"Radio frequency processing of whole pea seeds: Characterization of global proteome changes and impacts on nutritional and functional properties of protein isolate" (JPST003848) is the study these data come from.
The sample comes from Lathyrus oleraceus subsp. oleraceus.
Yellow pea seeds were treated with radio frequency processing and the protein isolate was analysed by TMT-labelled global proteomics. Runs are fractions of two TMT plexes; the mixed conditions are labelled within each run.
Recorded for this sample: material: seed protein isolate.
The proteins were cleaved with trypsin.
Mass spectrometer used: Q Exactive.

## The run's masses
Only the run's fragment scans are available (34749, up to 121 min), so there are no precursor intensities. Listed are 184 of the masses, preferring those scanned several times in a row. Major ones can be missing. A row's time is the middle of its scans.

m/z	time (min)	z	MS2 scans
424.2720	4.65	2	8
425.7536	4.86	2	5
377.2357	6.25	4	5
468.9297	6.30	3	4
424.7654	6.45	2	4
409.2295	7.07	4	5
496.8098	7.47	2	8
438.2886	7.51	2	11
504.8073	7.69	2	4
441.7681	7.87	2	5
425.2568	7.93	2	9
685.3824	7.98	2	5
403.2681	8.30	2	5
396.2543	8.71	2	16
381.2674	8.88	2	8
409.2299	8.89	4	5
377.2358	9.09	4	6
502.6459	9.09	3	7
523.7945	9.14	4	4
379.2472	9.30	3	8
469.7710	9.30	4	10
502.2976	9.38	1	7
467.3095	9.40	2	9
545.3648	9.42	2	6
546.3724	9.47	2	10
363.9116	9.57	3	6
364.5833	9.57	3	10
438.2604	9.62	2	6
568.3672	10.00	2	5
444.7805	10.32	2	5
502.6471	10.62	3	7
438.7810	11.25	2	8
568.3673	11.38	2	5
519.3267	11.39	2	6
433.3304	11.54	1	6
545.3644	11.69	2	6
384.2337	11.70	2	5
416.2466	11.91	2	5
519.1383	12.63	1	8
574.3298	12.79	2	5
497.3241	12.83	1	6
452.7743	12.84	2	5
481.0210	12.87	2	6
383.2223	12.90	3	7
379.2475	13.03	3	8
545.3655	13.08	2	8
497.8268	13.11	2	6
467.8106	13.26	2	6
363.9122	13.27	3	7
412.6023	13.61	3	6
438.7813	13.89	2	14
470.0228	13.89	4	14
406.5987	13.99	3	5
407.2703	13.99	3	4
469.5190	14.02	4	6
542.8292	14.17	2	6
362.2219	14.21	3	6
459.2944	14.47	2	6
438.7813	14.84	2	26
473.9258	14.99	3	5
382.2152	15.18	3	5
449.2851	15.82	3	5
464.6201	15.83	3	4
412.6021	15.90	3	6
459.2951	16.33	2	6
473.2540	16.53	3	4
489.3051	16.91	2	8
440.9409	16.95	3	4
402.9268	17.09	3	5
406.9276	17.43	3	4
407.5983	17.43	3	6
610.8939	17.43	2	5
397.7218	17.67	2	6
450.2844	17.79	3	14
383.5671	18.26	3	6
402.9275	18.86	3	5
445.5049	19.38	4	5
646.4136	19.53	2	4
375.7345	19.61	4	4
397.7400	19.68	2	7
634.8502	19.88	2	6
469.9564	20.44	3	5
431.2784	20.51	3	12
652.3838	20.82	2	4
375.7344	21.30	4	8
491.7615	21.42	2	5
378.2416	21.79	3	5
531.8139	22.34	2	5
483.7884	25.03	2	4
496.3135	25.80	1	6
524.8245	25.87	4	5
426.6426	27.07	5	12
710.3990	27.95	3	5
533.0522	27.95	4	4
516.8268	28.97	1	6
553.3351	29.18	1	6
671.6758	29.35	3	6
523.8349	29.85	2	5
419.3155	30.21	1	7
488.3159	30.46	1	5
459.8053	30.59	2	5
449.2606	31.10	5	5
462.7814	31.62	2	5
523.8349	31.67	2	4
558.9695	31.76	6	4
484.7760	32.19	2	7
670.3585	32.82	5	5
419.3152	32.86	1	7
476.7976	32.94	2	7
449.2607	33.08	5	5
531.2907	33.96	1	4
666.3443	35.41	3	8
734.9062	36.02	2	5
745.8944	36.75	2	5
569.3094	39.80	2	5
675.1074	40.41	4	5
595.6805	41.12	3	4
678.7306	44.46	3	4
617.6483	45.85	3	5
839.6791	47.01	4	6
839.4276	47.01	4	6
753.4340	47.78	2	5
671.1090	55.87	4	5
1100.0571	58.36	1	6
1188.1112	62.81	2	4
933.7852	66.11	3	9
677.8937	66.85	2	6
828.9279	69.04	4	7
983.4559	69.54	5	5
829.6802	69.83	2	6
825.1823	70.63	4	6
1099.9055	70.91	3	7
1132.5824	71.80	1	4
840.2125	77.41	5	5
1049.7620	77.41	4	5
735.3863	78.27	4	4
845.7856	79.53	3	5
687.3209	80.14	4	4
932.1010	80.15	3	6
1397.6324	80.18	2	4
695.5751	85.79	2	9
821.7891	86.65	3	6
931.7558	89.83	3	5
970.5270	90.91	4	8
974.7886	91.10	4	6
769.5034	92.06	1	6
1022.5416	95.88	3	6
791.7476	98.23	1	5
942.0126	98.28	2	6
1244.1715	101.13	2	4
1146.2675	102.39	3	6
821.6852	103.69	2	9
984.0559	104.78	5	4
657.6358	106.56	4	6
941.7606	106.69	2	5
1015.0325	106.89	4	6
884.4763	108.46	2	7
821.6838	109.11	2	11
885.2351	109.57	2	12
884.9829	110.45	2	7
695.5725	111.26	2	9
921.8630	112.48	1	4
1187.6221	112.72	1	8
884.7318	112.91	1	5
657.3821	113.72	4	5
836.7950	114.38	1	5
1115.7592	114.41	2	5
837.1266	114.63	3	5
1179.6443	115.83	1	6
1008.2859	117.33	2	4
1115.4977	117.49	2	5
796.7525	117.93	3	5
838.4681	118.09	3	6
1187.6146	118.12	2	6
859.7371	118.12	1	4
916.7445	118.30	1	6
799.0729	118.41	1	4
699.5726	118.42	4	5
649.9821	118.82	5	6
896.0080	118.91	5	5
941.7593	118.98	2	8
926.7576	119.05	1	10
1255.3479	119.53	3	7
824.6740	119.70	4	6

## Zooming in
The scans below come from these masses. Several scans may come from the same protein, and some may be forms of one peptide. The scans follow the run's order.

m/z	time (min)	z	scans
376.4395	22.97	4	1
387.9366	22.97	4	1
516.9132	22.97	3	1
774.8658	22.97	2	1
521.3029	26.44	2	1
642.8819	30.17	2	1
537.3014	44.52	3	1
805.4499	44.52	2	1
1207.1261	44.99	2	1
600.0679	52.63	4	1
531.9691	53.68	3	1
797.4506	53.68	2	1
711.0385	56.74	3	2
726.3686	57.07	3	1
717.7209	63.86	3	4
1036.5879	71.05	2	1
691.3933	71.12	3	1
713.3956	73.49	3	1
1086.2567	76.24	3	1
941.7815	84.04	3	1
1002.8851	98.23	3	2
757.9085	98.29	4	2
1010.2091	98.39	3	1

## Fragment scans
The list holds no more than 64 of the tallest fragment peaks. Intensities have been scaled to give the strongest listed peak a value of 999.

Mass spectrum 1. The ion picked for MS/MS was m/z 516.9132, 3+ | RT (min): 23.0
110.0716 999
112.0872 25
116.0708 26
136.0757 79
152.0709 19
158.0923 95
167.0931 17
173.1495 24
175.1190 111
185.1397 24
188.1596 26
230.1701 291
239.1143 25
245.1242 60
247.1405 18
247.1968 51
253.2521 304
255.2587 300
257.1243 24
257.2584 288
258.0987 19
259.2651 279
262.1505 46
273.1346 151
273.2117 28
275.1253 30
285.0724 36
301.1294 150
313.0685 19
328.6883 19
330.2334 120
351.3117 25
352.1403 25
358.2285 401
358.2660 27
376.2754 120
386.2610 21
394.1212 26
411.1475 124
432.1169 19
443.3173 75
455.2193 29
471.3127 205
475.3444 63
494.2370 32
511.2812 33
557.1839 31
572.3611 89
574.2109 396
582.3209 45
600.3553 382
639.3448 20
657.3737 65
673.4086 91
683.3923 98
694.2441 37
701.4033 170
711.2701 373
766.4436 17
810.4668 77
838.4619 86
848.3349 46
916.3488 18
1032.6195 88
Matched peaks:
* 175.1190 = y1
* 262.1505 = y2
* 411.1475 = y3
* 574.2109 = y4
* 711.2701 = y5
* 848.3349 = y6
* 358.2285 = b1
* 471.3127 = b2
* 600.3553 = b3
* 701.4033 = b4
* 838.4619 = b5
* 158.0923 = y1-NH3
* 245.1242 = y2-NH3
* 394.1212 = y3-NH3
* 557.1839 = y4-NH3
* 694.2441 = y5-NH3
* 683.3923 = b4-H2O
* 330.2334 = a1
* 443.3173 = a2
* 572.3611 = a3
* 673.4086 = a4
* 810.4668 = a5
* 239.1143 = internal TH
* 273.1346 = internal HY-CO
* 275.1253 = internal HH
* 285.0724 = internal YC[+45.9877]-CO
* 301.1294 = internal HY
* 313.0685 = internal YC[+45.9877]
* 110.0716 = immonium H
* 112.0872 = immonium R-NH3
* 136.0757 = immonium Y
* 230.1701 = tag ion
Ranked matches: {"[+229.1629]-QIETHHYC[+45.9877]SR": "highly likely, 90%"}
Protein: Oil body-associated protein 2A (KIW84_015179, A0A9D5BQ22)

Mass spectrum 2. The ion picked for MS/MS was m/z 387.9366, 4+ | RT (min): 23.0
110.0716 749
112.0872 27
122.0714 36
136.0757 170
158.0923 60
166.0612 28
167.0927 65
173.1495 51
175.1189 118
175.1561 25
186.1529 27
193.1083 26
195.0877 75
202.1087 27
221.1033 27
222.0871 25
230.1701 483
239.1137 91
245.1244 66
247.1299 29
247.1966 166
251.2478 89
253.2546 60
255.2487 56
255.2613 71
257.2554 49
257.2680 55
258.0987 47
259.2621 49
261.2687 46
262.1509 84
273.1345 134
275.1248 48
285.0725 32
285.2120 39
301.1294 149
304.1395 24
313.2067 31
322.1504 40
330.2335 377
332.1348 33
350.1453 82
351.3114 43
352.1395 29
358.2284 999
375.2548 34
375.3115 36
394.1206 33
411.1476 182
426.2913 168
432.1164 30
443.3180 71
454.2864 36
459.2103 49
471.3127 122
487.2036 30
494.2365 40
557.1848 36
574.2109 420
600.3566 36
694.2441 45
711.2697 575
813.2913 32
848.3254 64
Same neutral mass as scan 1, at another charge and at about the same time. Shared peaks include scan 1's b2, b3, y1, y2, y3, y4, y5 and y6.
Matched peaks:
* 175.1189 = y1
* 262.1509 = y2
* 411.1476 = y3
* 574.2109 = y4
* 711.2697 = y5
* 848.3254 = y6
* 358.2284 = b1
* 471.3127 = b2
* 600.3566 = b3
* 158.0923 = y1-NH3
* 245.1244 = y2-NH3
* 394.1206 = y3-NH3
* 557.1848 = y4-NH3
* 694.2441 = y5-NH3
* 454.2864 = b2-NH3
* 330.2335 = a1
* 443.3180 = a2
* 221.1033 = internal TH-H2O
* 239.1137 = internal TH
* 247.1299 = internal HH-CO
* 273.1345 = internal HY-CO
* 275.1248 = internal HH
* 301.1294 = internal HY
* 110.0716 = immonium H
* 112.0872 = immonium R-NH3
* 136.0757 = immonium Y
* 230.1701 = tag ion
Ranked matches: {"[+229.1629]-QIETHHYC[+45.9877]SR": "highly likely, 90%"}
Protein: Oil body-associated protein 2A (KIW84_015179, A0A9D5BQ22)

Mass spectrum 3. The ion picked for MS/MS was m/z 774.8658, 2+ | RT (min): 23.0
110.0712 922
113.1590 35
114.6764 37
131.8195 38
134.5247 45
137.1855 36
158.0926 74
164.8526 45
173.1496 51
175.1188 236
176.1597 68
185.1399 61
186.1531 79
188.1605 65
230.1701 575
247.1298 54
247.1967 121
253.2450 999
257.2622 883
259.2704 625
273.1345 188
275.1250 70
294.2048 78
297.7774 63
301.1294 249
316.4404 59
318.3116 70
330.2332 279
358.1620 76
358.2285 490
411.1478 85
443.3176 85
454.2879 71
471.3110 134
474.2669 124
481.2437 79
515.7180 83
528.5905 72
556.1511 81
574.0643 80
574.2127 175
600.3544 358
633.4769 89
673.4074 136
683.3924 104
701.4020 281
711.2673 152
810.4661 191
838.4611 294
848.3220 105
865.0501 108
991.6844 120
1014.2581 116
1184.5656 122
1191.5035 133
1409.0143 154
The same neutral mass as scan 2, at another charge and at about the same time. The peaks in common include that scan's b1, b2, b3, y1, y3, y4, y5 and y6.
Matched peaks:
* 175.1188 = y1
* 411.1478 = y3
* 574.2127 = y4
* 711.2673 = y5
* 848.3220 = y6
* 1191.5035 = y9
* 358.2285 = b1
* 471.3110 = b2
* 600.3544 = b3
* 701.4020 = b4
* 838.4611 = b5
* 158.0926 = y1-NH3
* 454.2879 = b2-NH3
* 683.3924 = b4-H2O
* 330.2332 = a1
* 443.3176 = a2
* 673.4074 = a4
* 810.4661 = a5
* 481.2437 = internal IETH
* 110.0712 = immonium H
* 230.1701 = tag ion
Ranked matches: {"[+229.1629]-QIETHHYC[+45.9877]SR": "highly likely, 90%"}
Protein: Oil body-associated protein 2A (KIW84_015179, A0A9D5BQ22)

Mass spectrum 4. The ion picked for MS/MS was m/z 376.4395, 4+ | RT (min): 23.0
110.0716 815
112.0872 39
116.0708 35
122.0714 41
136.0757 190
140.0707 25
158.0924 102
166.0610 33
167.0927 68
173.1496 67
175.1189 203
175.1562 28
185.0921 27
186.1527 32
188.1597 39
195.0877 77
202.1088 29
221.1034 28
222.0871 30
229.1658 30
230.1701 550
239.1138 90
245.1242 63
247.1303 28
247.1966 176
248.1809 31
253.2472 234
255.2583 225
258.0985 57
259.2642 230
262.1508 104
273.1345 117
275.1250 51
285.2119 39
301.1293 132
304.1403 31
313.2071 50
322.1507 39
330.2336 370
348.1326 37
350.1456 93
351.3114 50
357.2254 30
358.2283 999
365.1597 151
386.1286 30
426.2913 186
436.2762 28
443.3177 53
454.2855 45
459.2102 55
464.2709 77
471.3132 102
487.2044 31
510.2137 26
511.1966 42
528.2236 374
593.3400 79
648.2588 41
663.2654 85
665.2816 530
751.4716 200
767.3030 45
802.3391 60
Relative to scan 3, the neutral mass is about 45.99 Da lighter. Shared peaks include scan 3's b1, b2 and y1. Shifted by that mass: scan 3's y3 to 365.1597, y4 to 528.2236, y5 to 665.2816, y6 to 802.3391.
Matched peaks:
* 175.1189 = y1
* 262.1508 = y2
* 365.1597 = y3
* 528.2236 = y4
* 665.2816 = y5
* 802.3391 = y6
* 358.2283 = b1
* 471.3132 = b2
* 158.0924 = y1-NH3
* 245.1242 = y2-NH3
* 348.1326 = y3-NH3
* 510.2137 = y4-H2O
* 511.1966 = y4-NH3
* 648.2588 = y5-NH3
* 454.2855 = b2-NH3
* 330.2336 = a1
* 443.3177 = a2
* 221.1034 = internal TH-H2O
* 239.1138 = internal TH
* 247.1303 = internal HH-CO
* 273.1345 = internal HY-CO
* 275.1250 = internal HH
* 301.1293 = internal HY
* 110.0716 = immonium H
* 112.0872 = immonium R-NH3
* 136.0757 = immonium Y
* 230.1701 = tag ion
Ranked matches: {"[+229.1629]-QIETHHYCSR": "highly likely, 90%"}
Protein: Oil body-associated protein 2A (KIW84_015179, A0A9D5BQ22)

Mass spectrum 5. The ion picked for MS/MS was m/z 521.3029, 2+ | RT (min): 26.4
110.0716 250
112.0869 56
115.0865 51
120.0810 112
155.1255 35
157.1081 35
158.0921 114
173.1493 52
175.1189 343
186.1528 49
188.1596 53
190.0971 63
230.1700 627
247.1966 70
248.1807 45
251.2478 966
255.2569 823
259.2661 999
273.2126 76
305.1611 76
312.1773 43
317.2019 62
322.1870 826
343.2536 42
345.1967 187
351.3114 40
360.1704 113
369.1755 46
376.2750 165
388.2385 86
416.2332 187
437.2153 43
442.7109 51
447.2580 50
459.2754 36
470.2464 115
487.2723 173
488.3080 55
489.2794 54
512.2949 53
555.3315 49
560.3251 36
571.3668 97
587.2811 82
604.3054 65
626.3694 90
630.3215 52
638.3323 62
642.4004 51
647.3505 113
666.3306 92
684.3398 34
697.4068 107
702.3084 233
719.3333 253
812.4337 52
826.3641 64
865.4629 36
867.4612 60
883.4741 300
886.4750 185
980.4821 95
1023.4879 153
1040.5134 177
Matched peaks:
* 175.1189 = y1
* 312.1773 = y2
* 470.2464 = y4
* 343.2536 = b1
* 571.3668 = b3
* 642.4004 = b4
* 157.1081 = y1-H2O
* 158.0921 = y1-NH3
* 512.2949 = p-NH3^2+
* 110.0716 = immonium H
* 112.0869 = immonium R-NH3
* 230.1700 = tag ion
Ranked matches: {"(+229.16)-LLDASHR as its M+1 isotope": "more likely than not, 65%", "something else": "less likely, 35%"}
Protein: Glyceraldehyde-3-phosphate dehydrogenase A, chloroplastic (GAPA, P12858) (or a close relative), if the peptide is right

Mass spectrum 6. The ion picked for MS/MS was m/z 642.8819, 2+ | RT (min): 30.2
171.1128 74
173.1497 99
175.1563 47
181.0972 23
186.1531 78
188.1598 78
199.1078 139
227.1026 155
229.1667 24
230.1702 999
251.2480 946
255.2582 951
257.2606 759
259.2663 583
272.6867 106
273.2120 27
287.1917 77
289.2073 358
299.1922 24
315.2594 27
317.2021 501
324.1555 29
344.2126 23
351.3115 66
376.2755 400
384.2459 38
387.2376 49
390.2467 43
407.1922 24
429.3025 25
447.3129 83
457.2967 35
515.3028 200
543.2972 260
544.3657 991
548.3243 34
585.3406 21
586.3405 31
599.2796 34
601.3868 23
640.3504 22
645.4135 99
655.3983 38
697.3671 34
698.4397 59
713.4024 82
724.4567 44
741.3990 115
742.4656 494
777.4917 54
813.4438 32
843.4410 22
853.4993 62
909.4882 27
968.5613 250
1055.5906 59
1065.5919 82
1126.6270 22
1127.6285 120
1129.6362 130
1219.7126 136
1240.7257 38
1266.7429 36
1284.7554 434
Matched peaks:
* 376.2755 = y1
* 447.3129 = y2
* 544.3657 = y3
* 645.4135 = y4
* 742.4656 = y5
* 968.5613 = y7
* 317.2021 = b1
* 543.2972 = b3
* 640.3504 = b4
* 741.3990 = b5
* 909.4882 = b7
* 429.3025 = y2-H2O
* 724.4567 = y5-H2O
* 853.4993 = y6-H2O
* 289.2073 = a1
* 515.3028 = a3
* 713.4024 = a5
* 1284.7554 = p
* 324.1555 = internal PEP
* 230.1702 = tag ion
Ranked matches: {"(+229.16)-SPEPTPAK(+229.16)": "almost certain, 99%"}
Protein: Oil body-associated protein 2A (KIW84_015179, A0A9D5BQ22)

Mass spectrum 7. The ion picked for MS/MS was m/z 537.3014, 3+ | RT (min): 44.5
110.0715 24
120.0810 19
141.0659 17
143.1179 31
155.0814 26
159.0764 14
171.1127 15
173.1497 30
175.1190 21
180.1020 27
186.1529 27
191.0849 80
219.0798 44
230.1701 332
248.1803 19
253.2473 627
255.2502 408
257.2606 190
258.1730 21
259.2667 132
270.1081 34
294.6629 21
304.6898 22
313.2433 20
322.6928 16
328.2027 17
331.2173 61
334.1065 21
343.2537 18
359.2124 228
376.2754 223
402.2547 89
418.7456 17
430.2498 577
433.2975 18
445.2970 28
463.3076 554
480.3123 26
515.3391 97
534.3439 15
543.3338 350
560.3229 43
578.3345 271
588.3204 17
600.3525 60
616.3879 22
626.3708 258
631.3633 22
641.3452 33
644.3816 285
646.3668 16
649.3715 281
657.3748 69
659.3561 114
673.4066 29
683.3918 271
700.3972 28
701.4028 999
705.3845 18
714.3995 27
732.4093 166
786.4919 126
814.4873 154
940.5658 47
Matched peaks:
* 376.2754 = y1
* 463.3076 = y2
* 578.3345 = y3
* 649.3715 = y4
* 359.2124 = b1
* 430.2498 = b2
* 543.3338 = b3
* 644.3816 = b4
* 701.4028 = b5
* 814.4873 = b6
* 445.2970 = y2-H2O
* 560.3229 = y3-H2O
* 631.3633 = y4-H2O
* 732.4093 = y5-CH4SO
* 626.3708 = b4-H2O
* 683.3918 = b5-H2O
* 331.2173 = a1
* 402.2547 = a2
* 515.3391 = a3
* 616.3879 = a4
* 673.4066 = a5
* 786.4919 = a6
* 141.0659 = internal TG-H2O
* 143.1179 = internal GI-CO
* 159.0764 = internal TG
* 171.1127 = internal GI
* 191.0849 = internal M(+15.99)A-CO
* 219.0798 = internal M(+15.99)A
* 334.1065 = internal M(+15.99)AD
* 230.1701 = tag ion
Ranked matches: {"(+229.16)-EAITGIM(+15.99)ADSK(+229.16)": "almost certain, 99%"}
Protein: Ribosomal protein (KIW84_057210, A0A9D5AKQ6)

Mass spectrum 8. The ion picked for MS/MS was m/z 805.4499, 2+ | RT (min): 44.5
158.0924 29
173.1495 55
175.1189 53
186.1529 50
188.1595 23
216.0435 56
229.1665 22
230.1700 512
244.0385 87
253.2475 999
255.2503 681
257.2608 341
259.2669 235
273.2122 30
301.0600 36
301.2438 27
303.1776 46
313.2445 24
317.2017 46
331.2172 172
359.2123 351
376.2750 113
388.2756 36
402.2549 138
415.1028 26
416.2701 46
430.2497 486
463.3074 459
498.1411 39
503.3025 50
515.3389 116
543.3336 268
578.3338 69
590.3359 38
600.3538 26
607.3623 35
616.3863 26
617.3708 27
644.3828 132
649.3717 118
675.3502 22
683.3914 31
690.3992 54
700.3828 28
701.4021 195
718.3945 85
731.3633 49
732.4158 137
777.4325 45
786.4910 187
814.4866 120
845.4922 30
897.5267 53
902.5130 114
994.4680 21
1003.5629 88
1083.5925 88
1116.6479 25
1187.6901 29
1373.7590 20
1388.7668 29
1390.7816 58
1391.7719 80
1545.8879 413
Same neutral mass as scan 7, in a different charge state and at about the same time. Shared peaks include scan 7's b3, b4, b5, b6, y1, y2, y3 and y4.
Matched peaks:
* 376.2750 = y1
* 463.3074 = y2
* 578.3338 = y3
* 649.3717 = y4
* 359.2123 = b1
* 430.2497 = b2
* 543.3336 = b3
* 644.3828 = b4
* 701.4021 = b5
* 814.4866 = b6
* 845.4922 = y6-CH4SO
* 902.5130 = y7-CH4SO
* 1003.5629 = y8-CH4SO
* 1116.6479 = y9-CH4SO
* 1187.6901 = y10-CH4SO
* 683.3914 = b5-H2O
* 897.5267 = b7-CH4SO
* 1083.5925 = b9-CH4SO
* 331.2172 = a1
* 402.2549 = a2
* 515.3389 = a3
* 616.3863 = a4
* 786.4910 = a6
* 230.1700 = tag ion
Ranked matches: {"(+229.16)-EAITGIM(+15.99)ADSK(+229.16)": "almost certain, 99%"}
Protein: Ribosomal protein (KIW84_057210, A0A9D5AKQ6)

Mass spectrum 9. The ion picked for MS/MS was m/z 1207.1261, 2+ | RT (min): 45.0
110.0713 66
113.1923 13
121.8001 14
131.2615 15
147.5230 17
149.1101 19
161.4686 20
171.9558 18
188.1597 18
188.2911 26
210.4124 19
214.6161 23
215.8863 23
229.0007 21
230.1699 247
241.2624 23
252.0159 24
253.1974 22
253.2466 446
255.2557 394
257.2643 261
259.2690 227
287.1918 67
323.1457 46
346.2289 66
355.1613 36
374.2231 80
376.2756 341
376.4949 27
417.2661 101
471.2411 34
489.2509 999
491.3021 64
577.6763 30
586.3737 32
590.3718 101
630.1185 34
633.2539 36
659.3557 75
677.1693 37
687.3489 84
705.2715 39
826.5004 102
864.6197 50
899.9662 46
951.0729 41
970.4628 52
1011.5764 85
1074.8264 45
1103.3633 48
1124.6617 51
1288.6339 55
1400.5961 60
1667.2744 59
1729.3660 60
Matched peaks:
* 376.2756 = y1
* 491.3021 = y2
* 590.3718 = y3
* 826.5004 = y5
* 1011.5764 = y7
* 1124.6617 = y8
* 287.1918 = b1
* 374.2231 = b2
* 489.2509 = b3
* 687.3489 = b5
* 970.4628 = b8
* 471.2411 = b3-H2O
* 346.2289 = a2
* 659.3557 = a5
* 323.1457 = internal GQH
* 355.1613 = internal PGEA
* 110.0713 = immonium H
* 230.1699 = tag ion
Ranked matches: {"(+229.16)-GSDPTPGEAM(+15.99)TIGQHVVDK(+229.16)": "almost certain, 99%"}
Protein: Oil body-associated protein 2A (KIW84_015179, A0A9D5BQ22)

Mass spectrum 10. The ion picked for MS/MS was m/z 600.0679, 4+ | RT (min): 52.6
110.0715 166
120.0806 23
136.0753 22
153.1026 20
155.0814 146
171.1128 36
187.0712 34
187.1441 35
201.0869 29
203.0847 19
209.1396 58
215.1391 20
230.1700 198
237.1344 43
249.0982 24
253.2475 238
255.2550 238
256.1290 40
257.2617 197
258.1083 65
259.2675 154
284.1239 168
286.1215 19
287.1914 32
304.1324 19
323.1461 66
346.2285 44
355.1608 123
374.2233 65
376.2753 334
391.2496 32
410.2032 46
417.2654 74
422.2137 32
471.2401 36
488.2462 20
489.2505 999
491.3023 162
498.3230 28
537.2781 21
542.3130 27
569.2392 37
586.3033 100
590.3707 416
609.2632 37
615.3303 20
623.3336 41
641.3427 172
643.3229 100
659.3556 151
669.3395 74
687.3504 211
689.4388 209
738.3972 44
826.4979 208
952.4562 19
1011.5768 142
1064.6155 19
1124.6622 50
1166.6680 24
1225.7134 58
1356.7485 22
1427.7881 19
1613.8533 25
Compared with scan 9, this peptide measures about 16.00 Da lighter. Shared peaks include that scan's b3, b5, y1, y2, y3, y5, y7 and y8.
Matched peaks:
* 376.2753 = y1
* 491.3023 = y2
* 590.3707 = y3
* 689.4388 = y4
* 826.4979 = y5
* 1011.5768 = y7
* 1124.6622 = y8
* 1225.7134 = y9
* 1356.7485 = y10
* 1427.7881 = y11
* 1613.8533 = y13
* 287.1914 = b1
* 374.2233 = b2
* 489.2505 = b3
* 586.3033 = b4
* 687.3504 = b5
* 471.2401 = b3-H2O
* 669.3395 = b5-H2O
* 952.4562 = b8-H2O
* 346.2285 = a2
* 659.3556 = a5
* 155.0814 = internal PG
* 171.1128 = internal IG
* 187.0712 = internal GE
* 187.1441 = internal TI-CO
* 201.0869 = internal EA
* 203.0847 = internal AM
* 209.1396 = internal HV-CO
* 215.1391 = internal TI
* 237.1344 = internal HV
* 256.1290 = internal TPG
* 258.1083 = internal GEA
* 284.1239 = internal PGE
* 286.1215 = internal AMT-H2O
* 304.1324 = internal AMT
* 323.1461 = internal GQH
* 355.1608 = internal PGEA
* 422.2137 = internal GQHV
* 110.0715 = immonium H
* 230.1700 = tag ion
Ranked matches: {"(+229.16)-GSDPTPGEAMTIGQHVVDK(+229.16)": "almost certain, 99%"}
Protein: Oil body-associated protein 2A (KIW84_015179, A0A9D5BQ22)

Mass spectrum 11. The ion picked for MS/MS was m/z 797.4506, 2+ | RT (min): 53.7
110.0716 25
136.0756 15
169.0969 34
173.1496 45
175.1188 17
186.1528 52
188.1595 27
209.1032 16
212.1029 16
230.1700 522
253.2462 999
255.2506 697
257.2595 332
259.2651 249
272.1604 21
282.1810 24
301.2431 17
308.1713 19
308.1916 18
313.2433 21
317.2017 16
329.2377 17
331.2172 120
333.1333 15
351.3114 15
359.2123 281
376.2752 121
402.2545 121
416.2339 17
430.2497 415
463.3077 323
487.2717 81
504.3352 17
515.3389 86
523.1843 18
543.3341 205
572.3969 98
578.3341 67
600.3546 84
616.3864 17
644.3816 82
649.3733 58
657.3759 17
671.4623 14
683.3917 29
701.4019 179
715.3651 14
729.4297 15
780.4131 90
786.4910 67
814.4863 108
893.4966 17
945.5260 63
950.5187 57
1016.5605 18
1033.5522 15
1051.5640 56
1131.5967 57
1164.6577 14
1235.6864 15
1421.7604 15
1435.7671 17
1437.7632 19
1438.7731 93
Against scan 7, the neutral mass is about 16.00 Da lighter. Recurring here: scan 7's b3, b4, b5, b6, y1, y2, y3 and y4.
Matched peaks:
* 376.2752 = y1
* 463.3077 = y2
* 578.3341 = y3
* 649.3733 = y4
* 780.4131 = y5
* 893.4966 = y6
* 950.5187 = y7
* 1051.5640 = y8
* 1164.6577 = y9
* 1235.6864 = y10
* 359.2123 = b1
* 430.2497 = b2
* 543.3341 = b3
* 644.3816 = b4
* 701.4019 = b5
* 814.4863 = b6
* 945.5260 = b7
* 1016.5605 = b8
* 1131.5967 = b9
* 1033.5522 = y8-H2O
* 683.3917 = b5-H2O
* 331.2172 = a1
* 402.2545 = a2
* 515.3389 = a3
* 616.3864 = a4
* 786.4910 = a6
* 272.1604 = internal ITG
* 230.1700 = tag ion
Ranked matches: {"(+229.16)-EAITGIMADSK(+229.16)": "almost certain, 99%"}
Protein: Ribosomal protein (KIW84_057210, A0A9D5AKQ6)

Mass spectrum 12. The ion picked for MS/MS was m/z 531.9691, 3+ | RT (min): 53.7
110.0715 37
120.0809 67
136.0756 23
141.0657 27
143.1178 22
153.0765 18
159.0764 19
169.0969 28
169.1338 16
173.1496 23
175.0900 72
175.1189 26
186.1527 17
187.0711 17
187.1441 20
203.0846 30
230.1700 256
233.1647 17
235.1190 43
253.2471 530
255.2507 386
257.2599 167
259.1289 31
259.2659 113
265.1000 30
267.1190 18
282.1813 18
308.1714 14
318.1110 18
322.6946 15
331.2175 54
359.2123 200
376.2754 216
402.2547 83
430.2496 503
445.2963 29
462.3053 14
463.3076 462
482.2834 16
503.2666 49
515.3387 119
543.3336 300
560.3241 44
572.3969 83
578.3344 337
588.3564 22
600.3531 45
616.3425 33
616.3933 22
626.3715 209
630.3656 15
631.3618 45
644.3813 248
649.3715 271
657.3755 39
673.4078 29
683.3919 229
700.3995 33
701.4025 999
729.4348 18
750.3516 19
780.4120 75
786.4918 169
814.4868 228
Same neutral mass as scan 11, at another charge and at about the same time. Shared peaks include scan 11's b4, b5, b6, y1, y2, y3, y4 and y5.
Matched peaks:
* 376.2754 = y1
* 463.3076 = y2
* 578.3344 = y3
* 649.3715 = y4
* 780.4120 = y5
* 359.2123 = b1
* 430.2496 = b2
* 543.3336 = b3
* 644.3813 = b4
* 701.4025 = b5
* 814.4868 = b6
* 445.2963 = y2-H2O
* 560.3241 = y3-H2O
* 631.3618 = y4-H2O
* 626.3715 = b4-H2O
* 683.3919 = b5-H2O
* 331.2175 = a1
* 402.2547 = a2
* 515.3387 = a3
* 673.4078 = a5
* 786.4918 = a6
* 141.0657 = internal TG-H2O
* 159.0764 = internal TG
* 175.0900 = internal MA-CO
* 187.0711 = internal AD
* 203.0846 = internal MA
* 318.1110 = internal MAD
* 230.1700 = tag ion
Ranked matches: {"(+229.16)-EAITGIMADSK(+229.16)": "almost certain, 99%"}
Protein: Ribosomal protein (KIW84_057210, A0A9D5AKQ6)

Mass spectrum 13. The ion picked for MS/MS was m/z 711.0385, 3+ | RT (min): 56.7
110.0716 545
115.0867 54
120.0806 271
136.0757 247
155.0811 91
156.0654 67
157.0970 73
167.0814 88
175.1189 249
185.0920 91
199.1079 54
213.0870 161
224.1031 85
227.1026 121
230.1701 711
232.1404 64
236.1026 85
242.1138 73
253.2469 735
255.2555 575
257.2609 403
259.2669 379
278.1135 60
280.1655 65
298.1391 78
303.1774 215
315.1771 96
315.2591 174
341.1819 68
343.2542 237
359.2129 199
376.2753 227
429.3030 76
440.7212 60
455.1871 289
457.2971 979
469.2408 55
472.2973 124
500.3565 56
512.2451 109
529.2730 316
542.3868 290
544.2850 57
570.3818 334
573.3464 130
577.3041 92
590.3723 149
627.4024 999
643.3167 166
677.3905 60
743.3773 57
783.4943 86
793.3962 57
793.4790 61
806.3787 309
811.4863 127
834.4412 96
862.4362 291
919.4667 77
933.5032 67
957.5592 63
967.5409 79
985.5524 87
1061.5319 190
Matched peaks:
* 376.2753 = y1
* 834.4412 = y5
* 933.5032 = y6
* 343.2542 = b1
* 577.3041 = b3
* 862.4362 = b6
* 1061.5319 = b8
* 280.1655 = y3-NH3^2+
* 315.2591 = a1
* 110.0716 = immonium H
* 230.1701 = tag ion
Ranked matches: {"[+229.1629]-ICMLGDAQHVEEAEK[+229.1629]": "more likely than not, 70%", "something else": "less likely, 30%"}
Protein: Ribosomal protein (KIW84_057210, A0A9D5AKQ6), if the peptide is right

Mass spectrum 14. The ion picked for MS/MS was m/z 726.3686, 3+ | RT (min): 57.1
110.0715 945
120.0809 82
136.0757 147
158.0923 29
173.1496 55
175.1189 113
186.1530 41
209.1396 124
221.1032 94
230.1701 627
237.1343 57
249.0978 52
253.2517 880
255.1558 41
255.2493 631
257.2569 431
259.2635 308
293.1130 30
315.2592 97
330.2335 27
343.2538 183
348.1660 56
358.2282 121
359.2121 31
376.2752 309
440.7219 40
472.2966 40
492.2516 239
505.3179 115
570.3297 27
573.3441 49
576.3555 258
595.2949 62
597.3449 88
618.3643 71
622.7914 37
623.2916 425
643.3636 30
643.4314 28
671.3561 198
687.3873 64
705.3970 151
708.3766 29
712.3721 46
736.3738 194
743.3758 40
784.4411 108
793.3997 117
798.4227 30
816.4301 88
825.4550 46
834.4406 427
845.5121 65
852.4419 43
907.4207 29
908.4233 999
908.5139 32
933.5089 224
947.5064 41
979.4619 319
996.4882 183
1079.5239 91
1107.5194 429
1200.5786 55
Matched peaks:
* 376.2752 = y1
* 505.3179 = y2
* 576.3555 = y3
* 705.3970 = y4
* 834.4406 = y5
* 933.5089 = y6
* 343.2538 = b1
* 492.2516 = b2
* 623.2916 = b3
* 736.3738 = b4
* 793.3997 = b5
* 908.4233 = b6
* 979.4619 = b7
* 1107.5194 = b8
* 622.7914 = b9^2+
* 687.3873 = y4-H2O
* 816.4301 = y5-H2O
* 315.2592 = a1
* 595.2949 = a3
* 708.3766 = a4
* 1079.5239 = a8
* 209.1396 = internal HV-CO
* 237.1343 = internal HV
* 110.0715 = immonium H
* 230.1701 = tag ion
Ranked matches: {"[+229.1629]-IC[+45.9877]MLGDAQHVEEAEK[+229.1629]": "highly likely, 90%"}
Protein: Ribosomal protein (KIW84_057210, A0A9D5AKQ6)

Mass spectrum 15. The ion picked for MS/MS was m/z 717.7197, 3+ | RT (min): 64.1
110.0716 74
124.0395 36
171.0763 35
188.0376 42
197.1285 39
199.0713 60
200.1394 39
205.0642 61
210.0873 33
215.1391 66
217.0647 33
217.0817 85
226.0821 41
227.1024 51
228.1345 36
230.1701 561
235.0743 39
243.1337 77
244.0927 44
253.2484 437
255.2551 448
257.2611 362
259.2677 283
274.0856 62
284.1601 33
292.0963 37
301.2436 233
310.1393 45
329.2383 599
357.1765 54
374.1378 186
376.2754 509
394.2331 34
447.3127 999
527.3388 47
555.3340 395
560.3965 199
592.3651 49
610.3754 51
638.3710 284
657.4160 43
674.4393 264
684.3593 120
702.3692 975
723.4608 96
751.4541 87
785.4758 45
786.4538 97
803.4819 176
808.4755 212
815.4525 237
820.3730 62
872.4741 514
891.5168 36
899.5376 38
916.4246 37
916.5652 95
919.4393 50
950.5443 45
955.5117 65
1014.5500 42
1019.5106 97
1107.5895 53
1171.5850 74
Matched peaks:
* 376.2754 = y1
* 447.3127 = y2
* 560.3965 = y3
* 674.4393 = y4
* 803.4819 = y5
* 916.5652 = y6
* 329.2383 = b1
* 555.3340 = b3
* 702.3692 = b4
* 815.4525 = b5
* 872.4741 = b6
* 1019.5106 = b7
* 657.4160 = y4-NH3
* 785.4758 = y5-H2O
* 786.4538 = y5-NH3
* 899.5376 = y6-NH3
* 638.3710 = b4-CH4SO
* 684.3593 = b4-H2O
* 751.4541 = b5-CH4SO
* 808.4755 = b6-CH4SO
* 955.5117 = b7-CH4SO
* 1171.5850 = b9-CH4SO
* 301.2436 = a1
* 527.3388 = a3
* 199.0713 = internal SE-H2O
* 200.1394 = internal NL-CO
* 205.0642 = internal GM(+15.99)
* 215.1391 = internal EL-CO
* 217.0647 = internal M(+15.99)S-H2O
* 217.0817 = internal SE
* 226.0821 = internal EN-H2O
* 227.1024 = internal PE
* 228.1345 = internal NL
* 235.0743 = internal M(+15.99)S
* 243.1337 = internal EL
* 244.0927 = internal EN
* 274.0856 = internal GM(+15.99)S-H2O
* 292.0963 = internal GM(+15.99)S
* 357.1765 = internal LEN
* 374.1378 = internal PEM(+15.99)
* 230.1701 = tag ion
Ranked matches: {"(+229.16)-VPEM(+15.99)IGM(+15.99)SELENLAK(+229.16)": "almost certain, 99%"}
Protein: Oil body-associated protein 2A (KIW84_015179, A0A9D5BQ22)

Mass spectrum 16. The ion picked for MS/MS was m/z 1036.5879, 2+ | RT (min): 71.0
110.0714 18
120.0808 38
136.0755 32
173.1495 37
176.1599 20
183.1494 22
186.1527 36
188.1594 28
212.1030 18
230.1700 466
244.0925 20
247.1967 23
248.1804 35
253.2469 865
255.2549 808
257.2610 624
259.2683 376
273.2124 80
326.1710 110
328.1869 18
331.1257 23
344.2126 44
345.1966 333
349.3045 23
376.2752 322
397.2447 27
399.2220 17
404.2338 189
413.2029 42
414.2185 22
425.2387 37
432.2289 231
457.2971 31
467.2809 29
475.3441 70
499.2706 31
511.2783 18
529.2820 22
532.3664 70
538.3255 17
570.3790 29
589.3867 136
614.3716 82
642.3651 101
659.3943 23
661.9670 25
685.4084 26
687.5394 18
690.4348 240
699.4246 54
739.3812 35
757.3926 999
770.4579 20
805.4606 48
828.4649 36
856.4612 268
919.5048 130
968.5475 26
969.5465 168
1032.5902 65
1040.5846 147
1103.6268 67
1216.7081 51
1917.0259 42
Matched peaks:
* 376.2752 = y1
* 475.3441 = y2
* 532.3664 = y3
* 589.3867 = y4
* 690.4348 = y5
* 805.4606 = y6
* 919.5048 = y7
* 1032.5902 = y8
* 1103.6268 = y9
* 1216.7081 = y10
* 345.1966 = b1
* 432.2289 = b2
* 529.2820 = b3
* 642.3651 = b4
* 757.3926 = b5
* 856.4612 = b6
* 969.5465 = b7
* 1040.5846 = b8
* 414.2185 = b2-H2O
* 739.3812 = b5-H2O
* 404.2338 = a2
* 614.3716 = a4
* 828.4649 = a6
* 326.1710 = internal PLD
* 328.1869 = internal LDV
* 331.1257 = internal NDT
* 399.2220 = internal DVIA
* 413.2029 = internal SPLD
* 425.2387 = internal PLDV
* 538.3255 = internal PLDVI
* 230.1700 = tag ion
Ranked matches: {"(+229.16)-DSPLDVIAINDTGGVK(+229.16)": "almost certain, 99%"}
Protein: Glyceraldehyde-3-phosphate dehydrogenase A, chloroplastic (GAPA, P12858)

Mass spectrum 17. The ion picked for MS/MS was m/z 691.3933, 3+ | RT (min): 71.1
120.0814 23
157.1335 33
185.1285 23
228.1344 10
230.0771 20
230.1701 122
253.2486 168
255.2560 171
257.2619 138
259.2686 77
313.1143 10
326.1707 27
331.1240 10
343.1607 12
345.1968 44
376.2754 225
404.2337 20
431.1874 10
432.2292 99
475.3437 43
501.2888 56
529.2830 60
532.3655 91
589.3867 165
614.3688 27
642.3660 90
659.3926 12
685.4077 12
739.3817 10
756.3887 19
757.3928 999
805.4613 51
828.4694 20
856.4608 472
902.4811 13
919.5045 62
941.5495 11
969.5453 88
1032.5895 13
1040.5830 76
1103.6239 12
Same neutral mass as scan 16, at another charge and at about the same time. Shared peaks include that scan's y1, y2, y3, y4, y6, y7, y8 and y9.
Matched peaks:
* 376.2754 = y1
* 475.3437 = y2
* 532.3655 = y3
* 589.3867 = y4
* 805.4613 = y6
* 919.5045 = y7
* 1032.5895 = y8
* 1103.6239 = y9
* 345.1968 = b1
* 432.2292 = b2
* 529.2830 = b3
* 642.3660 = b4
* 757.3928 = b5
* 856.4608 = b6
* 969.5453 = b7
* 1040.5830 = b8
* 902.4811 = y7-NH3
* 739.3817 = b5-H2O
* 404.2337 = a2
* 501.2888 = a3
* 614.3688 = a4
* 828.4694 = a6
* 941.5495 = a7
* 157.1335 = internal IA-CO
* 185.1285 = internal IA
* 228.1344 = internal IN
* 230.0771 = internal ND
* 313.1143 = internal NDT-H2O
* 326.1707 = internal PLD
* 331.1240 = internal NDT
* 343.1607 = internal IND
* 230.1701 = tag ion
Ranked matches: {"(+229.16)-DSPLDVIAINDTGGVK(+229.16)": "almost certain, 99%"}
Protein: Glyceraldehyde-3-phosphate dehydrogenase A, chloroplastic (GAPA, P12858)

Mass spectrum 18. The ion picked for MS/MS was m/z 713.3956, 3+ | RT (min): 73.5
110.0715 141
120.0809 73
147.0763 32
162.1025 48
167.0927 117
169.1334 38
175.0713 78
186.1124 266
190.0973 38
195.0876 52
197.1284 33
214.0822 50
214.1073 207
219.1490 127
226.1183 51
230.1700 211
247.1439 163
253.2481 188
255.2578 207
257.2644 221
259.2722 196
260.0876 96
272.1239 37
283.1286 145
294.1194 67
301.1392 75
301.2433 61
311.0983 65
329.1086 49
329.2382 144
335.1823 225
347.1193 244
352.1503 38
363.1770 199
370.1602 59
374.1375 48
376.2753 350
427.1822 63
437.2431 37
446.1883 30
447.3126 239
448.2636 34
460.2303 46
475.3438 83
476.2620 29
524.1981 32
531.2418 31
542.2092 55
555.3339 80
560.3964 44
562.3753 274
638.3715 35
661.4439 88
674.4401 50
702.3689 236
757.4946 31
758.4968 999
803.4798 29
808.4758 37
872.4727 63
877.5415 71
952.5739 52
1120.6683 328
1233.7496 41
Matched peaks:
* 376.2753 = y1
* 447.3126 = y2
* 560.3964 = y3
* 674.4401 = y4
* 803.4798 = y5
* 329.2382 = b1
* 555.3339 = b3
* 702.3689 = b4
* 872.4727 = b6
* 638.3715 = b4-CH4SO
* 808.4758 = b6-CH4SO
* 301.2433 = a1
* 230.1700 = tag ion
Ranked matches: {"(+229.16)-VPEM(+15.99)IGMSELENLAK(+229.16) as its M+3 isotope": "almost certain, 99%"}
Protein: Oil body-associated protein 2A (KIW84_015179, A0A9D5BQ22)

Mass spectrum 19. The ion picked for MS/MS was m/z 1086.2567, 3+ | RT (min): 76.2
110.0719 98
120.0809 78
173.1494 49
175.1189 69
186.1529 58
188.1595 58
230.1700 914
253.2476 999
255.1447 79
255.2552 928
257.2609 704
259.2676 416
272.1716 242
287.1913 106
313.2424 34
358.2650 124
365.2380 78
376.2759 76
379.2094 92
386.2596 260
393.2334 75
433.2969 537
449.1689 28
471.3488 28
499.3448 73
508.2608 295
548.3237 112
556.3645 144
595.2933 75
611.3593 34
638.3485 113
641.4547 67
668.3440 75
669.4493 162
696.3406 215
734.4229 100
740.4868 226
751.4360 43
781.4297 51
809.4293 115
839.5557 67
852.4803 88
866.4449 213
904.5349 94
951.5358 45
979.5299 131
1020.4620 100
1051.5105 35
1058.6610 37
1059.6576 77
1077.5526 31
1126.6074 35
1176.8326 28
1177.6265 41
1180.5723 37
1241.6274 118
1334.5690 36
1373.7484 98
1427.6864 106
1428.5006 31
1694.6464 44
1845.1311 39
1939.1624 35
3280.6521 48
Matched peaks:
* 376.2759 = y1
* 433.2969 = y2
* 548.3237 = y3
* 734.4229 = y5
* 904.5349 = y7
* 1177.6265 = y10
* 1373.7484 = y12
* 393.2334 = b1
* 508.2608 = b2
* 595.2933 = b3
* 696.3406 = b4
* 809.4293 = b5
* 866.4449 = b6
* 979.5299 = b7
* 1126.6074 = b8
* 1241.6274 = b9
* 1427.6864 = b11
* 358.2650 = y1-H2O
* 365.2380 = a1
* 668.3440 = a4
* 781.4297 = a5
* 951.5358 = a7
* 449.1689 = internal FDAD
* 120.0809 = immonium F
* 230.1700 = tag ion
Ranked matches: {"(+229.16)-YDSTLGIFDADVK(+229.16)PVGTDGISVDGK(+229.16)": "almost certain, 99%"}
Protein: Glyceraldehyde-3-phosphate dehydrogenase A, chloroplastic (GAPA, P12858)

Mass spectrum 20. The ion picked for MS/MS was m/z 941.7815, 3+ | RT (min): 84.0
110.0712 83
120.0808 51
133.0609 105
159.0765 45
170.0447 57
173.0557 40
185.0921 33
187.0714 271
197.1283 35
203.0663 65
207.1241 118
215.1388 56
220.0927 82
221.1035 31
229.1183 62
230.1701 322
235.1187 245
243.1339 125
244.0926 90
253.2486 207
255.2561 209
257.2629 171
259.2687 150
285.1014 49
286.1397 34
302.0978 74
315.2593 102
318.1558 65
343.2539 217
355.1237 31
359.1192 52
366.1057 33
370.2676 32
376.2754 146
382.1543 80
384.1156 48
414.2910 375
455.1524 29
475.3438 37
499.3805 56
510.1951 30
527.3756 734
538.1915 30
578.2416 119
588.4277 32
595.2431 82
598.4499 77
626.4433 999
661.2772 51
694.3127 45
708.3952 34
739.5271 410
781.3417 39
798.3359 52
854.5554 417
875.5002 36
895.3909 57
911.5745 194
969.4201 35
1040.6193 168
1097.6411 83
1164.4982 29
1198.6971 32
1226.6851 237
Matched peaks:
* 376.2754 = y1
* 475.3438 = y2
* 588.4277 = y3
* 875.5002 = y6
* 595.2431 = b3
* 694.3127 = b4
* 781.3417 = b5
* 969.4201 = b7
* 230.1701 = tag ion
Ranked matches: {"[+229.1629]-C[+45.9877]TDVSSTVDSSLTMVM[+15.9949]GDDLVK[+229.1629]": "about even, 55%", "[+229.1629]-C[+45.9877]TDVSSTVDSSLTM[+15.9949]VMGDDLVK[+229.1629]": "less likely, 30%"}
Localization is not certain.
Protein: Glyceraldehyde-3-phosphate dehydrogenase A, chloroplastic (GAPA, P12858)

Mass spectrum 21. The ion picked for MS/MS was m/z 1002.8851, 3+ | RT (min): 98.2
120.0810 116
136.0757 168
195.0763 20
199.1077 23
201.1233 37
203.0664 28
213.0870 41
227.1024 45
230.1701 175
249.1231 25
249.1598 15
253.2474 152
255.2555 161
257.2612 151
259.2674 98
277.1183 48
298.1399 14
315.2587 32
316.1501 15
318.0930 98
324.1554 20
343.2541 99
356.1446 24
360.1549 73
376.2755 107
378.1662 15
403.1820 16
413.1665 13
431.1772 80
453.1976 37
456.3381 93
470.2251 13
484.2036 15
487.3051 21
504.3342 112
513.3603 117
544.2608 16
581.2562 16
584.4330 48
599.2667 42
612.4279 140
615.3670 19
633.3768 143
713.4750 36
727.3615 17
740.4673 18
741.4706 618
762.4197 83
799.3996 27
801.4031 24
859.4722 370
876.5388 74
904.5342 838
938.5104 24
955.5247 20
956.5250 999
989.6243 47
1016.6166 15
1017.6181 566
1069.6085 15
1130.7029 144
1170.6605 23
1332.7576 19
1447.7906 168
Matched peaks:
* 376.2755 = y1
* 504.3342 = y2
* 633.3768 = y3
* 762.4197 = y4
* 859.4722 = y5
* 956.5250 = y6
* 1069.6085 = y7
* 1170.6605 = y8
* 343.2541 = b1
* 456.3381 = b2
* 513.3603 = b3
* 612.4279 = b4
* 741.4706 = b5
* 904.5342 = b6
* 1017.6181 = b7
* 1130.7029 = b8
* 1332.7576 = b10
* 1447.7906 = b11
* 487.3051 = y2-NH3
* 615.3670 = y3-H2O
* 938.5104 = y6-H2O
* 315.2587 = a1
* 584.4330 = a4
* 713.4750 = a5
* 876.5388 = a6
* 989.6243 = a7
* 199.1077 = internal PE-CO
* 201.1233 = internal IS
* 203.0664 = internal SD
* 227.1024 = internal PE
* 249.1231 = internal FE-CO
* 277.1183 = internal FE
* 298.1399 = internal ISD-H2O
* 316.1501 = internal ISD
* 318.0930 = internal SDD
* 324.1554 = internal PPE
* 356.1446 = internal PEE
* 360.1549 = internal FET-H2O
* 378.1662 = internal FET
* 431.1772 = internal ISDD
* 453.1976 = internal PPEE
* 484.2036 = internal PEEQ
* 581.2562 = internal PPEEQ
* 120.0810 = immonium F
* 136.0757 = immonium Y
* 230.1701 = tag ion
Ranked matches: {"(+229.16)-LIGVEYIISDDIFETLPPEEQK(+229.16)": "almost certain, 99%"}
Protein: Oil body-associated protein 2A (KIW84_015179, A0A9D5BQ22)

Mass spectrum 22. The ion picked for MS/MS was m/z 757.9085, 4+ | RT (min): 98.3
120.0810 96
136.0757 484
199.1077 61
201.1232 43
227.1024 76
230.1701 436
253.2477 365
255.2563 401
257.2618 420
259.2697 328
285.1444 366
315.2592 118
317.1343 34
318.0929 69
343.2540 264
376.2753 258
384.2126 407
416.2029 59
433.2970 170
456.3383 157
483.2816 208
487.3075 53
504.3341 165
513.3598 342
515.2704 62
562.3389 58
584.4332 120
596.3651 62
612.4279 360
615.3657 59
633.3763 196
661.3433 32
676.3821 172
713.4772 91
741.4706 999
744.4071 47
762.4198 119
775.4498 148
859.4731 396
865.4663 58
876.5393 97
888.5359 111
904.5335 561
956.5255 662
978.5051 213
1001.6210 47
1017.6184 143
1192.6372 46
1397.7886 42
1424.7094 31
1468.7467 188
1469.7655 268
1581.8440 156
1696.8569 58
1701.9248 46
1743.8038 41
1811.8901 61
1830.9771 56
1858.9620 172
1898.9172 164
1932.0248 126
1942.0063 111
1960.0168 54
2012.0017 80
Against scan 21, the neutral mass is about 21.97 Da heavier. Recurring here: that scan's b6, b7, y1, y2, y3, y4, y5 and y6.
Matched peaks:
* 376.2753 = y1
* 504.3341 = y2
* 633.3763 = y3
* 762.4198 = y4
* 859.4731 = y5
* 956.5255 = y6
* 661.3433 = y9^2+
* 1468.7467 = y10
* 1581.8440 = y11
* 1696.8569 = y12
* 1811.8901 = y13
* 1898.9172 = y14
* 2012.0017 = y15
* 343.2540 = b1
* 456.3383 = b2
* 513.3598 = b3
* 612.4279 = b4
* 741.4706 = b5
* 904.5335 = b6
* 1017.6184 = b7
* 1858.9620 = b14
* 1960.0168 = b15
* 487.3075 = y2-NH3
* 615.3657 = y3-H2O
* 744.4071 = y4-H2O
* 1942.0063 = b15-H2O
* 315.2592 = a1
* 584.4332 = a4
* 713.4772 = a5
* 876.5393 = a6
* 1830.9771 = a14
* 1932.0248 = a15
* 199.1077 = internal PE-CO
* 201.1232 = internal IS
* 227.1024 = internal PE
* 318.0929 = internal SDD
* 120.0810 = immonium F
* 136.0757 = immonium Y
* 230.1701 = tag ion
Ranked matches: {"(+229.16)-LIGVEYIISDDIFETLPPEEQK(+229.16) and a sodium ion in place of a proton (+21.982 Da), position not fixed by the fragments": "highly likely, 90%"}
Protein: Oil body-associated protein 2A (KIW84_015179, A0A9D5BQ22)

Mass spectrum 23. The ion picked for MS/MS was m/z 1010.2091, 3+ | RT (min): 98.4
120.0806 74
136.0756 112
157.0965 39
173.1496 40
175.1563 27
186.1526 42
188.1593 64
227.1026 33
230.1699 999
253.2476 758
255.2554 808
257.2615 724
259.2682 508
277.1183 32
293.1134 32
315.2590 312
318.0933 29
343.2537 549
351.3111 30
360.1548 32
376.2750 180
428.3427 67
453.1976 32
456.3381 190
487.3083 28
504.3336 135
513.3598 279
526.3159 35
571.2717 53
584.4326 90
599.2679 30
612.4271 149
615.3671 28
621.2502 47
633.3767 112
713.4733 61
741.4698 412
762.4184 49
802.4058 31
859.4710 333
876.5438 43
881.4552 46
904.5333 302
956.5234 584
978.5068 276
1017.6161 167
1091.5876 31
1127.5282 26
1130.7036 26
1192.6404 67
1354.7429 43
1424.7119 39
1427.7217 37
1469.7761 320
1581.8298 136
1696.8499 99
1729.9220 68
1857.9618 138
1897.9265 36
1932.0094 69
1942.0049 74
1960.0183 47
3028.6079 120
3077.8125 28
The same neutral mass as scan 22, at another charge and at about the same time. A modification may sit on another residue here, which would move the fragments between the two sites. Recurring here: scan 22's b5, b6, b7, y1, y2, y3, y11 and y12.
Matched peaks:
* 376.2750 = y1
* 504.3336 = y2
* 633.3767 = y3
* 881.4552 = y5
* 978.5068 = y6
* 1091.5876 = y7
* 1192.6404 = y8
* 1581.8298 = y11
* 1696.8499 = y12
* 343.2537 = b1
* 456.3381 = b2
* 513.3598 = b3
* 612.4271 = b4
* 741.4698 = b5
* 904.5333 = b6
* 1017.6161 = b7
* 1130.7036 = b8
* 487.3083 = y2-NH3
* 615.3671 = y3-H2O
* 315.2590 = a1
* 428.3427 = a2
* 584.4326 = a4
* 713.4733 = a5
* 876.5438 = a6
* 3028.6079 = p
* 318.0933 = internal SDD
* 120.0806 = immonium F
* 136.0756 = immonium Y
* 230.1699 = tag ion
Ranked matches: {"(+229.16)-LIGVEYIISDDIFETLPPEEQK(+229.16) plus a sodium ion in place of a proton (+21.982 Da), site not determined": "highly likely, 90%"}
Protein: Oil body-associated protein 2A (KIW84_015179, A0A9D5BQ22)

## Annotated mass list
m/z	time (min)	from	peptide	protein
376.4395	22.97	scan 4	[+229.1629]-QIETHHYCSR	Oil body-associated protein 2A (A0A9D5BQ22)
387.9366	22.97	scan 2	[+229.1629]-QIETHHYC[+45.9877]SR	Oil body-associated protein 2A (A0A9D5BQ22)
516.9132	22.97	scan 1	[+229.1629]-QIETHHYC[+45.9877]SR	Oil body-associated protein 2A (A0A9D5BQ22)
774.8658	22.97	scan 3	[+229.1629]-QIETHHYC[+45.9877]SR	Oil body-associated protein 2A (A0A9D5BQ22)
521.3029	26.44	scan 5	(+229.16)-LLDASHR as its M+1 isotope (uncertain)	GAPA (or a close relative), if the peptide is right
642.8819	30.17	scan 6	(+229.16)-SPEPTPAK(+229.16)	Oil body-associated protein 2A (A0A9D5BQ22)
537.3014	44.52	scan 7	(+229.16)-EAITGIM(+15.99)ADSK(+229.16)	Ribosomal protein (A0A9D5AKQ6)
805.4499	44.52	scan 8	(+229.16)-EAITGIM(+15.99)ADSK(+229.16)	Ribosomal protein (A0A9D5AKQ6)
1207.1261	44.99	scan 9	(+229.16)-GSDPTPGEAM(+15.99)TIGQHVVDK(+229.16)	Oil body-associated protein 2A (A0A9D5BQ22)
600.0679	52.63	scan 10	(+229.16)-GSDPTPGEAMTIGQHVVDK(+229.16)	Oil body-associated protein 2A (A0A9D5BQ22)
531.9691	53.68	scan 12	(+229.16)-EAITGIMADSK(+229.16)	Ribosomal protein (A0A9D5AKQ6)
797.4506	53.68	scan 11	(+229.16)-EAITGIMADSK(+229.16)	Ribosomal protein (A0A9D5AKQ6)
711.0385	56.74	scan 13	[+229.1629]-ICMLGDAQHVEEAEK[+229.1629] (uncertain)	Ribosomal protein (A0A9D5AKQ6), if the peptide is right
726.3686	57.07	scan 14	[+229.1629]-IC[+45.9877]MLGDAQHVEEAEK[+229.1629]	Ribosomal protein (A0A9D5AKQ6)
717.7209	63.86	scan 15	(+229.16)-VPEM(+15.99)IGM(+15.99)SELENLAK(+229.16)	Oil body-associated protein 2A (A0A9D5BQ22)
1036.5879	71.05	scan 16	(+229.16)-DSPLDVIAINDTGGVK(+229.16)	GAPA
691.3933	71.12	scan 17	(+229.16)-DSPLDVIAINDTGGVK(+229.16)	GAPA
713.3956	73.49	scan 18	(+229.16)-VPEM(+15.99)IGMSELENLAK(+229.16) as its M+3 isotope	Oil body-associated protein 2A (A0A9D5BQ22)
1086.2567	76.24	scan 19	(+229.16)-YDSTLGIFDADVK(+229.16)PVGTDGISVDGK(+229.16)	GAPA
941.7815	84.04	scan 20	[+229.1629]-C[+45.9877]TDVSSTVDSSLTMVM[+15.9949]GDDLVK[+229.1629] (site uncertain)	GAPA
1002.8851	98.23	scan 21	(+229.16)-LIGVEYIISDDIFETLPPEEQK(+229.16)	Oil body-associated protein 2A (A0A9D5BQ22)
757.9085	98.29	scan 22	(+229.16)-LIGVEYIISDDIFETLPPEEQK(+229.16) + a sodium ion in place of a proton (+21.982 Da) (site open)	Oil body-associated protein 2A (A0A9D5BQ22)
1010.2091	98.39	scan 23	(+229.16)-LIGVEYIISDDIFETLPPEEQK(+229.16) plus a sodium ion in place of a proton (+21.982 Da), site not determined	Oil body-associated protein 2A (A0A9D5BQ22)

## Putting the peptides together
- Scans 1, 2, 3, 4, 6, 9, 10, 15, 18, 21, 22 and 23: 5 peptides of Oil body-associated protein 2A (KIW84_015179, A0A9D5BQ22). These scans cover residues 7-33, 64-73, 94-115 and 134-148 of its 246 residues.
- Scans 7, 8, 11, 12 and 14: 2 peptides of Ribosomal protein (KIW84_057210, A0A9D5AKQ6). These scans cover residues 78-88 and 131-145 of its 283 residues. Scan 13 may belong here too.
- Scans 16, 17, 19 and 20: 3 peptides of Glyceraldehyde-3-phosphate dehydrogenase A, chloroplastic (GAPA, P12858). These scans cover residues 94-109, 117-141 and 357-378 of its 405 residues. Scan 5 may belong here too.